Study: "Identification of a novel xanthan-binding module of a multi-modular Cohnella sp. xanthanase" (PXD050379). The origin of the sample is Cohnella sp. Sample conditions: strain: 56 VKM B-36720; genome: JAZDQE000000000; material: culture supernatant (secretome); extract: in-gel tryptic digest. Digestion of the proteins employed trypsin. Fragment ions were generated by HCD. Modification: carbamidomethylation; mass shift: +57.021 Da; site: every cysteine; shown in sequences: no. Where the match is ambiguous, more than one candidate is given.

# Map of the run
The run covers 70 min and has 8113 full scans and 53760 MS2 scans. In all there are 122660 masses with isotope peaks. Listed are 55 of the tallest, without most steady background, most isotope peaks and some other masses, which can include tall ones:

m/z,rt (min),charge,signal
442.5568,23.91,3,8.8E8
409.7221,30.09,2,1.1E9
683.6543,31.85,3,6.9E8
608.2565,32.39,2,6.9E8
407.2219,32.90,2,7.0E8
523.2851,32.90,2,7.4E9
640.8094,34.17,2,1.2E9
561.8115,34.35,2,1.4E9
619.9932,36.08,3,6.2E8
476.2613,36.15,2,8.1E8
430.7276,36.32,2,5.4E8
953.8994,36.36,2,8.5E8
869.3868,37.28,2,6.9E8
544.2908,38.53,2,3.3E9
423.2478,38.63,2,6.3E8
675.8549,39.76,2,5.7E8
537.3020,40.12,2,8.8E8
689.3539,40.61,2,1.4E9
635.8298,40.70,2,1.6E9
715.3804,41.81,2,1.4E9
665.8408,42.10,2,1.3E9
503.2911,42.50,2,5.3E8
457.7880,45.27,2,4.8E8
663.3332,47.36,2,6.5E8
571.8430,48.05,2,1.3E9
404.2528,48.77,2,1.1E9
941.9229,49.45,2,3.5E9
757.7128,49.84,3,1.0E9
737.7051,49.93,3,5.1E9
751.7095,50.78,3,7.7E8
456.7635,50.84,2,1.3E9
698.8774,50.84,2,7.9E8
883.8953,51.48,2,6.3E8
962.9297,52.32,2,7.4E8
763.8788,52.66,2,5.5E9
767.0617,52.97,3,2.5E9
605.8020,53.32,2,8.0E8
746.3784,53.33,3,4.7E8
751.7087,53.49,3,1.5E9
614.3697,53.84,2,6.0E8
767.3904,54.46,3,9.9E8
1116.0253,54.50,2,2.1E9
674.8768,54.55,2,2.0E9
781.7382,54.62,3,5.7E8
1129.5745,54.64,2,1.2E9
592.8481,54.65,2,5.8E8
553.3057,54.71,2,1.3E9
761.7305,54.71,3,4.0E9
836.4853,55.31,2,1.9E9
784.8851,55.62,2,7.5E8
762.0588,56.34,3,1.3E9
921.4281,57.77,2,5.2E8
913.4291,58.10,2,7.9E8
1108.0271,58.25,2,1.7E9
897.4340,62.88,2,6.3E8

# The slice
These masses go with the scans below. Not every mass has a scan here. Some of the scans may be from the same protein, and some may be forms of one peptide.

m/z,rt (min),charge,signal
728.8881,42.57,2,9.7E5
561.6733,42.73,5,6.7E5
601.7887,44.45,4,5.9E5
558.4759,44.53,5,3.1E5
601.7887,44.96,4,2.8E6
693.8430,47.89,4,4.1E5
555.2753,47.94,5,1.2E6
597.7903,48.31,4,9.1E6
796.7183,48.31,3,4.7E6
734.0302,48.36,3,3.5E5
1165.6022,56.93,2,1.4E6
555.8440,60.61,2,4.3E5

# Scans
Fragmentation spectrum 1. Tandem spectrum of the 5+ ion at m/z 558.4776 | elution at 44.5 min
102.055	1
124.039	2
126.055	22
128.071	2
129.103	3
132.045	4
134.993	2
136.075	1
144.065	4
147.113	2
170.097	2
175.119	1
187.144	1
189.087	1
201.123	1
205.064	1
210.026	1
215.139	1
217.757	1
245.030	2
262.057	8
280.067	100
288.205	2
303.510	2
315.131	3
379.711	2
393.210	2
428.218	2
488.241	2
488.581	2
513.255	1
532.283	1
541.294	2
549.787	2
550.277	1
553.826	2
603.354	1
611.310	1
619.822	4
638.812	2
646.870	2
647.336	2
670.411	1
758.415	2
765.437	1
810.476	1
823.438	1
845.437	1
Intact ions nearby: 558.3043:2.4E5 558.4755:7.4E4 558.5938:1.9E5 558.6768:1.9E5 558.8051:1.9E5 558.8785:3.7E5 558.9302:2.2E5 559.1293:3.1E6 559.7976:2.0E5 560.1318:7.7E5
Peak labels: 136.075: immonium Y; 175.119: y(1); 205.064: b(2); 288.205: y(2); 553.826: y(9)²⁺; 603.354: y(10)²⁺; 646.870: y(11)²⁺; 765.437: y(6)
Ranked matches:
#1 GM(ox)MTTIHSYTNDQSVLDLPHKDLR, 75%
#2 GMM(ox)TTIHSYTNDQSVLDLPHKDLR, 10%
The doubt is over which residue is modified.
Protein: Glyceraldehyde-3-phosphate dehydrogenase (gap, A0ABT6TRD7, Cohnella hashimotonis)

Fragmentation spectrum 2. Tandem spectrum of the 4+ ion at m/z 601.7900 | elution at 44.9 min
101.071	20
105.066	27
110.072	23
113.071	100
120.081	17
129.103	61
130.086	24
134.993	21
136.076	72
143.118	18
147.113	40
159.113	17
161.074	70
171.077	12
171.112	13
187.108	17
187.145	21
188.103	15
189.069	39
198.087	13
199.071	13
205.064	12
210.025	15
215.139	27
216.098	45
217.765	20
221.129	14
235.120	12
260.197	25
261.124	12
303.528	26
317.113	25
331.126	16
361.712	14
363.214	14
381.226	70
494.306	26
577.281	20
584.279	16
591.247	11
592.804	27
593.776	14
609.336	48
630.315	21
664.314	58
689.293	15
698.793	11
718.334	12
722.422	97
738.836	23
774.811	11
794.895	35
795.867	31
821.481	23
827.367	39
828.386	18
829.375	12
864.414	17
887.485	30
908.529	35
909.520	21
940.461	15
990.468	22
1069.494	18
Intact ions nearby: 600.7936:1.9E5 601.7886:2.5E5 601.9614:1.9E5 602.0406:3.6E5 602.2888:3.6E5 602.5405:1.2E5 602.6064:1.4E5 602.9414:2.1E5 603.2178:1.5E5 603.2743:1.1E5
Peak labels: 101.071: immonium Q; 110.072: immonium H; 129.103: y(1)-H2O; 130.086: y(1)-NH3; 136.076: immonium Y; 147.113: y(1); 161.074: a(2); 189.069: b(2); 331.126: internal TND; 361.712: y(6)²⁺; 363.214: y(3)-H2O; 381.226: y(3); 494.306: y(4); 609.336: y(5); 722.422: y(6); 821.481: y(7); 908.529: y(8)
Ranked matches:
#1 GMM(ox)TTIHSYTNDQSVLDLPHK, 65%
#2 GM(ox)MTTIHSYTNDQSVLDLPHK, 20%
The doubt is over which residue is modified.
Protein: Glyceraldehyde-3-phosphate dehydrogenase (gap, A0ABT6TRD7, Cohnella hashimotonis)

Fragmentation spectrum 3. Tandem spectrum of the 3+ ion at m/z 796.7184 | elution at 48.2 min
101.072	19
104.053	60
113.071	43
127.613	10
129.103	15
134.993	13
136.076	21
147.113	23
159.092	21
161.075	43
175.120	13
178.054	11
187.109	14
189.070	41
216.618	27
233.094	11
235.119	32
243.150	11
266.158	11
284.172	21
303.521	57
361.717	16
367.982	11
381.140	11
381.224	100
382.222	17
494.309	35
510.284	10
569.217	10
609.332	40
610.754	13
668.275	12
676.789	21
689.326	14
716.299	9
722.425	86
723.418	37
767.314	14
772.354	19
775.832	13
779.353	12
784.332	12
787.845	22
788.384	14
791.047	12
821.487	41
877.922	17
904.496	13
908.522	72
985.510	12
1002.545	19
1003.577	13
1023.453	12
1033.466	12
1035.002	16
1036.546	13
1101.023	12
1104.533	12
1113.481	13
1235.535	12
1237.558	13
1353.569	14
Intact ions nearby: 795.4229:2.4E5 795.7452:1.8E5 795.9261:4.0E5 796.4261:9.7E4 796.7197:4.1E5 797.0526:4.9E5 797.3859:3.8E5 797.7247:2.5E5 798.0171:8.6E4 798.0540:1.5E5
Peak labels: 101.072: immonium Q; 104.053: immonium M; 129.103: y(1)-H2O; 136.076: immonium Y; 147.113: y(1); 161.075: a(2); 187.109: internal SV; 189.070: b(2); 233.094: internal MT; 235.119: internal PH; 284.172: y(2); 361.717: y(6)²⁺; 381.224: y(3); 494.309: y(4); 510.284: y(9)-NH3²⁺; 609.332: y(5); 610.754: b(11)-NH3²⁺; 668.275: b(12)-NH3²⁺; 676.789: b(12)²⁺; 722.425: y(6); 772.354: b(7); 784.332: b(14)²⁺; 791.047: p-NH3³⁺; 821.487: y(7); 908.522: y(8); 1035.002: y(18)²⁺; 1237.558: b(11)
Ranked matches:
#1 GMMTTIHSYTNDQSVLDLPHK, 99%
Protein: Glyceraldehyde-3-phosphate dehydrogenase (gap, A0ABT6TRD7, Cohnella hashimotonis)

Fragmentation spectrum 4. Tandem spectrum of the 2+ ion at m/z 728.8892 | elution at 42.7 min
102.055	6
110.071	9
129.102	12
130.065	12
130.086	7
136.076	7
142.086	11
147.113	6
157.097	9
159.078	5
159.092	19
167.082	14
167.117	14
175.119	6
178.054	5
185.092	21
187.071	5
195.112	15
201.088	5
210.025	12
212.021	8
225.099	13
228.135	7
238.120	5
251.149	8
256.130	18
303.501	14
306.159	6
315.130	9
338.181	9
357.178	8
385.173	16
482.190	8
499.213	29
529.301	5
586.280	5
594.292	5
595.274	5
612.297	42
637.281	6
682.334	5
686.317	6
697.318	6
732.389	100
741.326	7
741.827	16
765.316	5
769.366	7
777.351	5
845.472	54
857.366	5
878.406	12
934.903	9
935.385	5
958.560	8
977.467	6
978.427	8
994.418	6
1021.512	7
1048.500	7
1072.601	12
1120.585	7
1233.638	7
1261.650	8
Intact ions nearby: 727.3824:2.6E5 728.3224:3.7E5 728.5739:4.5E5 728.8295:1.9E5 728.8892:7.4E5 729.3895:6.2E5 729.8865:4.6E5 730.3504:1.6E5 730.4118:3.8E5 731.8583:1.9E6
Peak labels: 102.055: immonium E; 129.102: y(1)-H2O; 130.086: y(1)-NH3; 147.113: y(1); 157.097: a(2); 159.078: internal TG; 167.082: b(2)-H2O; 185.092: b(2); 201.088: internal AE; 228.135: a(3); 238.120: b(3)-H2O; 256.130: b(3); 315.130: internal AEN; 357.178: a(4); 385.173: b(4); 482.190: b(5)-NH3; 499.213: b(5); 594.292: b(6)-H2O; 595.274: b(6)-NH3; 612.297: b(6); 732.389: y(8); 845.472: y(9); 958.560: y(10); 1072.601: y(11)
Ranked matches:
#1 (ac)-AAAENIIPSTTGAAK, 65%
Protein: Glyceraldehyde-3-phosphate dehydrogenase (gap, A0ABT6TRD7, Cohnella hashimotonis), if the peptide is right

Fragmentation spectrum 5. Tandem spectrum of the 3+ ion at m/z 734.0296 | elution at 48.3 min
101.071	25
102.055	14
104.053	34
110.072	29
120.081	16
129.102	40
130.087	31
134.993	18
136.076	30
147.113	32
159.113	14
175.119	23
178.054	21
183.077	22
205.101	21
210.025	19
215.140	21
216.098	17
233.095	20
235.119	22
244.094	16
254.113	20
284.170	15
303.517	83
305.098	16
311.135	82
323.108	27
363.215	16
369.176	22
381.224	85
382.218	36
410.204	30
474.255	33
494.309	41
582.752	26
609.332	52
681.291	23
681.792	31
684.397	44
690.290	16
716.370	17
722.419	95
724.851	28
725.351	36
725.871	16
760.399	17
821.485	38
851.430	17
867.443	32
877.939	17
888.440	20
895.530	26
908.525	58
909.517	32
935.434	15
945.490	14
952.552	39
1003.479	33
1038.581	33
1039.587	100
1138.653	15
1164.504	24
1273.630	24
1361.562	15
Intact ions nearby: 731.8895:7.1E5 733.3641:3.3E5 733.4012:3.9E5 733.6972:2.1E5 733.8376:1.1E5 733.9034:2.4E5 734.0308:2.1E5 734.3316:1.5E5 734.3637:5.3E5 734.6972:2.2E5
Relative to scan 3, this peptide measures about 188.07 Da lighter. Shared peaks include that scan's y(1), y(2), y(3), y(4), y(5), y(6), y(7) and y(8). Shifted by that mass, divided by the ion's charge: that scan's b(12)²⁺ to 582.752 (b(10)²⁺ here), b(14)²⁺ to 690.290 (b(12)²⁺ here).
Peak labels: 101.071: immonium Q; 104.053: immonium M; 110.072: immonium H; 129.102: y(1)-H2O; 130.087: y(1)-NH3; 136.076: immonium Y; 147.113: y(1); 205.101: a(2); 233.095: b(2); 284.170: y(2); 363.215: y(3)-H2O; 381.224: y(3); 494.309: y(4); 582.752: b(10)²⁺; 609.332: y(5); 681.291: b(12)-H2O²⁺; 681.792: b(12)-NH3²⁺; 690.290: b(12)²⁺; 722.419: y(6); 821.485: y(7); 908.525: y(8); 935.434: b(8); 1164.504: b(10); 1361.562: b(12)-H2O
Ranked matches:
#1 MTTIHSYTNDQSVLDLPHK, 99%
Protein: Glyceraldehyde-3-phosphate dehydrogenase (gap, A0ABT6TRD7, Cohnella hashimotonis)

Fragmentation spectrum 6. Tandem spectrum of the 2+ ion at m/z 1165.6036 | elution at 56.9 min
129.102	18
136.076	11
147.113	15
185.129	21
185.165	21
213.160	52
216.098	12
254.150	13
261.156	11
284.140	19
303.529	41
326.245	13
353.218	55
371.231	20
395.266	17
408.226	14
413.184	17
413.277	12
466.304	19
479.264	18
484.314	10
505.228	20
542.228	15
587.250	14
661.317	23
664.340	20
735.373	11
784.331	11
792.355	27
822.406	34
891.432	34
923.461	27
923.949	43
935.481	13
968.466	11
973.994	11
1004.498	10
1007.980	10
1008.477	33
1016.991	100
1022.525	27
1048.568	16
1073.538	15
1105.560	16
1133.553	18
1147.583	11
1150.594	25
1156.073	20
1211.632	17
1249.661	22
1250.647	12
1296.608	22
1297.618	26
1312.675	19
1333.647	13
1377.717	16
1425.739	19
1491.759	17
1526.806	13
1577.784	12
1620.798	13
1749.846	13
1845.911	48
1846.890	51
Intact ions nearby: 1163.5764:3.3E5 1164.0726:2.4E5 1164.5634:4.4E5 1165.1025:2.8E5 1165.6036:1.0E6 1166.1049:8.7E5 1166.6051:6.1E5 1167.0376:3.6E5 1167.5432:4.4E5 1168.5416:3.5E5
Peak labels: 129.102: y(1)-H2O; 147.113: y(1); 185.165: a(2); 213.160: b(2); 326.245: b(3); 395.266: b(4)-H2O; 413.277: b(4); 466.304: b(5)-H2O; 484.314: b(5); 505.228: y(4); 661.317: y(6); 792.355: y(7); 891.432: y(8); 923.461: y(17)²⁺; 1004.498: y(9); 1105.560: y(10); 1845.911: y(17)
Ranked matches:
#1 VIISAPATNEDITIVMGVNEDK selected as M+1, 65%
#2 VIISAPATN(deam)EDITIVMGVNEDK, 35%
A deamidated peptide is hard to tell from a heavier isotope of the unmodified one.
Protein: Glyceraldehyde-3-phosphate dehydrogenase (gap, A0ABT6TRD7, Cohnella hashimotonis)

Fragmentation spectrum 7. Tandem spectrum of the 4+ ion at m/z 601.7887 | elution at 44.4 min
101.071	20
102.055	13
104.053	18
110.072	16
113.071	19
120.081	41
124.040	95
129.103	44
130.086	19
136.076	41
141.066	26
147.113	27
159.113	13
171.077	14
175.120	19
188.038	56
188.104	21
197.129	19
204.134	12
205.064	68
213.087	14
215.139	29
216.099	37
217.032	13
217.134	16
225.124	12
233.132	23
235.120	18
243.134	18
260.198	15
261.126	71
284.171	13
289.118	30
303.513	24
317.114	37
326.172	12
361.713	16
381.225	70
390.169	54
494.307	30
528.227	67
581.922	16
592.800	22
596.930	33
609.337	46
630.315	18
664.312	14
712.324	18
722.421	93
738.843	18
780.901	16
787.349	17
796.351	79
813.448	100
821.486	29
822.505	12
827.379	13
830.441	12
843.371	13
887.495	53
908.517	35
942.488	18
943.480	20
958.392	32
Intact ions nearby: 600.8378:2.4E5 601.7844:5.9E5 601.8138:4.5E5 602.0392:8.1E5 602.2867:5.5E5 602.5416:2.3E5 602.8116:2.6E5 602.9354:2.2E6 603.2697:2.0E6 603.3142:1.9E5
Relative to scan 3, the neutral mass is about 15.99 Da heavier. The peaks in common include that scan's y(2), y(3), y(4), y(5), y(6), y(6)²⁺, y(7) and y(8). Shifted by that mass: that scan's b(2) to 205.064.
Peak labels: 101.071: immonium Q; 104.053: immonium M; 110.072: immonium H; 129.103: y(1)-H2O; 130.086: y(1)-NH3; 136.076: immonium Y; 141.066: b(2)-CH4SO; 147.113: y(1); 205.064: b(2); 284.171: y(2); 303.513: y(8)³⁺; 326.172: internal DLP; 361.713: y(6)²⁺; 381.225: y(3); 494.307: y(4); 609.337: y(5); 722.421: y(6); 821.486: y(7); 908.517: y(8)
Ranked matches:
#1 GM(ox)MTTIHSYTNDQSVLDLPHK, 90%
Protein: Glyceraldehyde-3-phosphate dehydrogenase (gap, A0ABT6TRD7, Cohnella hashimotonis)

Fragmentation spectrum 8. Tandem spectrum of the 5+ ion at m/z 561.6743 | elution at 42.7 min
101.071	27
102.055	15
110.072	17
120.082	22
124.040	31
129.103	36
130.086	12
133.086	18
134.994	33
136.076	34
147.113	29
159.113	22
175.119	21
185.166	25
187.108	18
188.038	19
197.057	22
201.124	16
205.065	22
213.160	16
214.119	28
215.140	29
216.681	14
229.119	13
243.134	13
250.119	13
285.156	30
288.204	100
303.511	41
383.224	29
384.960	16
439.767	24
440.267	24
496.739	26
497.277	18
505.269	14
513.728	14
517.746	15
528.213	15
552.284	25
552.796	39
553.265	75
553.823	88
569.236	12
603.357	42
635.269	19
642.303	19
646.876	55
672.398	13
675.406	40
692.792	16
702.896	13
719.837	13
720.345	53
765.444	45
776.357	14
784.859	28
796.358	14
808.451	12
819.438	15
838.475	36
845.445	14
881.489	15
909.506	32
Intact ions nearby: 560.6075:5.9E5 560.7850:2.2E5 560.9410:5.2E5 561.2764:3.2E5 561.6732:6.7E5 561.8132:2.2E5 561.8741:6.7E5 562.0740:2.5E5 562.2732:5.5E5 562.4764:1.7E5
Peak labels: 101.071: immonium Q; 110.072: immonium H; 136.076: immonium Y; 175.119: y(1); 205.065: b(2); 288.204: y(2); 383.224: y(6)²⁺; 439.767: y(7)²⁺; 440.267: y(7)²⁺+i; 497.277: y(8)²⁺; 553.823: y(9)²⁺; 569.236: b(10)-H2O²⁺; 603.357: y(10)²⁺; 635.269: b(11)²⁺; 646.876: y(11)²⁺; 692.792: b(12)²⁺; 765.444: y(6)
Ranked matches:
#1 GM(ox)M(ox)TTIHSYTNDQSVLDLPHKDLR, 90%
Protein: Glyceraldehyde-3-phosphate dehydrogenase (gap, A0ABT6TRD7, Cohnella hashimotonis)

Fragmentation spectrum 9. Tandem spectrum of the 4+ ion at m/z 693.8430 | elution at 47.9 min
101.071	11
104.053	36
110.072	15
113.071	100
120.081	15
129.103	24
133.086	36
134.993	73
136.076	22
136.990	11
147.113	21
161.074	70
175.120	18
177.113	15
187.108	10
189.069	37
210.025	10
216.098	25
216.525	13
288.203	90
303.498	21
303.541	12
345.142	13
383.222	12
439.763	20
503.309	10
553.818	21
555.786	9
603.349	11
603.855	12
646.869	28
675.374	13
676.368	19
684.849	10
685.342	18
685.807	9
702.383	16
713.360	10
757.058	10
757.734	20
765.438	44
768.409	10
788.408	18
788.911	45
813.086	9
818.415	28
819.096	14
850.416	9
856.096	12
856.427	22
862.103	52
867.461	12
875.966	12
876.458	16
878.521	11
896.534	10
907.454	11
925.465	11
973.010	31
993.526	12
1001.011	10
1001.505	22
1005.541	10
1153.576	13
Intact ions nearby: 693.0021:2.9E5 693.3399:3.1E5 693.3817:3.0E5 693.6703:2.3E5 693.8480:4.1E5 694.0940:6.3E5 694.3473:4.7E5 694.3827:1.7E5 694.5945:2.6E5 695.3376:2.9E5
Compared with scan 8, this peptide measures about 31.99 Da lighter. The peaks in common include that scan's y(1), y(2), y(6), y(6)²⁺, y(7)²⁺, y(9)²⁺, y(10)²⁺ and y(11)²⁺.
Peak labels: 101.071: immonium Q; 104.053: immonium M; 110.072: immonium H; 136.076: immonium Y; 161.074: a(2); 175.120: y(1); 187.108: internal SV; 189.069: b(2); 216.098: internal TN; 288.203: y(2); 383.222: y(6)²⁺; 439.763: y(7)²⁺; 553.818: y(9)²⁺; 603.349: y(10)²⁺; 603.855: y(10)²⁺+i; 646.869: y(11)²⁺; 702.383: y(12)-NH3²⁺; 713.360: y(18)³⁺; 765.438: y(6); 768.409: y(13)²⁺; 818.415: y(21)³⁺; 862.103: y(22)³⁺; 875.966: y(15)²⁺; 878.521: y(7); 1001.011: y(17)²⁺; 1001.505: y(17)²⁺+i
Ranked matches:
#1 GMMTTIHSYTNDQSVLDLPHKDLR, 99%
Protein: Glyceraldehyde-3-phosphate dehydrogenase (gap, A0ABT6TRD7, Cohnella hashimotonis)

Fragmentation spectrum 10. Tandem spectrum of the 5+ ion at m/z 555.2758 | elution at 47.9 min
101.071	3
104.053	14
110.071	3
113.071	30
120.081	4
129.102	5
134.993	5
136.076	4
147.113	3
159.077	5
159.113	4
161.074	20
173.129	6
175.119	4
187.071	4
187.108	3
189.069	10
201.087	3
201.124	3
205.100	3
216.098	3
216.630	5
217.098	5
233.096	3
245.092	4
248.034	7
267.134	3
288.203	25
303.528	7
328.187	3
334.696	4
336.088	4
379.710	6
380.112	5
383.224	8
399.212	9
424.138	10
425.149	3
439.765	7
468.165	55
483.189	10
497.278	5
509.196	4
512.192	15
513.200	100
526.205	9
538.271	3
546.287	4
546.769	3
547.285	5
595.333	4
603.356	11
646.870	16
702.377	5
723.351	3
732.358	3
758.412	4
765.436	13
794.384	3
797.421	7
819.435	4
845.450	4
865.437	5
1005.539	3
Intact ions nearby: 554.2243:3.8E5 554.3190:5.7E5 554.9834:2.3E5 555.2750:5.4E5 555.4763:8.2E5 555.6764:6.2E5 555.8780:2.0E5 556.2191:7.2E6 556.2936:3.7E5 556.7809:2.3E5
The same neutral mass as scan 9, at another charge and at about the same time. The peaks in common include that scan's b(2), y(1), y(2), y(6), y(6)²⁺, y(7)²⁺, y(10)²⁺ and y(11)²⁺.
Peak labels: 101.071: immonium Q; 104.053: immonium M; 110.071: immonium H; 136.076: immonium Y; 161.074: a(2); 175.119: y(1); 189.069: b(2); 288.203: y(2); 328.187: internal VLD; 334.696: y(5)²⁺; 383.224: y(6)²⁺; 439.765: y(7)²⁺; 497.278: y(8)²⁺; 603.356: y(10)²⁺; 646.870: y(11)²⁺; 765.436: y(6)
Ranked matches:
#1 GMMTTIHSYTNDQSVLDLPHKDLR, 90%
Protein: Glyceraldehyde-3-phosphate dehydrogenase (gap, A0ABT6TRD7, Cohnella hashimotonis)

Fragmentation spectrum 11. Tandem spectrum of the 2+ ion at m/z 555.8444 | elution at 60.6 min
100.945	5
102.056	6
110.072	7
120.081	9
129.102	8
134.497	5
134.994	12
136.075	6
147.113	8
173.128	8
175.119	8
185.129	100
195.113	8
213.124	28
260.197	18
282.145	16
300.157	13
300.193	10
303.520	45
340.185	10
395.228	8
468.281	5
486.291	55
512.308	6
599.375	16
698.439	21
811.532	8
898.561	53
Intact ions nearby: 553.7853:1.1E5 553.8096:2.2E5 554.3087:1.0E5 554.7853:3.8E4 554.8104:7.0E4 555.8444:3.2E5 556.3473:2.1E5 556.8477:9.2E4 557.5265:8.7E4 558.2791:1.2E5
Peak labels: 102.056: immonium E; 129.102: y(1)-H2O; 147.113: y(1); 185.129: a(2); 195.113: b(2)-H2O; 213.124: b(2); 260.197: y(2); 282.145: b(3)-H2O; 300.157: b(3); 300.193: y(5)²⁺; 340.185: internal LPE; 395.228: b(4)-H2O; 468.281: y(4)-H2O; 486.291: y(4); 512.308: b(5); 599.375: y(5); 698.439: y(6); 811.532: y(7); 898.561: y(8)
Ranked matches:
#1 (ac)-AVSLVLPELK, 85%
Protein: Glyceraldehyde-3-phosphate dehydrogenase (gap, A0ABT6TRD7, Cohnella hashimotonis)

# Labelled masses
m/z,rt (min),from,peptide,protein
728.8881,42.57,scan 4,(ac)-AAAENIIPSTTGAAK (uncertain),"gap, if the peptide is right"
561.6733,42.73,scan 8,GM(ox)M(ox)TTIHSYTNDQSVLDLPHKDLR,gap
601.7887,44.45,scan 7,GM(ox)MTTIHSYTNDQSVLDLPHK,gap
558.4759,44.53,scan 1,GM(ox)MTTIHSYTNDQSVLDLPHKDLR (site uncertain),gap
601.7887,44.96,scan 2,GMM(ox)TTIHSYTNDQSVLDLPHK (site uncertain),gap
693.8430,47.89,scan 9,GMMTTIHSYTNDQSVLDLPHKDLR,gap
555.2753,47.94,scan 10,GMMTTIHSYTNDQSVLDLPHKDLR,gap
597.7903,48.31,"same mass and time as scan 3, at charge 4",GMMTTIHSYTNDQSVLDLPHK,gap
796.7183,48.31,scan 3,GMMTTIHSYTNDQSVLDLPHK,gap
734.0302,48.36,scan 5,MTTIHSYTNDQSVLDLPHK,gap
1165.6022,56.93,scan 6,VIISAPATNEDITIVMGVNEDK selected as M+1 (uncertain),gap
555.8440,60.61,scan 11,(ac)-AVSLVLPELK,gap

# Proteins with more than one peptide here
- Scans 1, 2, 3, 5, 6, 7, 8, 9, 10 and 11: 5 peptides of Glyceraldehyde-3-phosphate dehydrogenase (gap, A0ABT6TRD7, Cohnella hashimotonis). These scans cover residues 117-138, 173-196 and 215-224 of its 335 residues. Scan 4 may belong here too.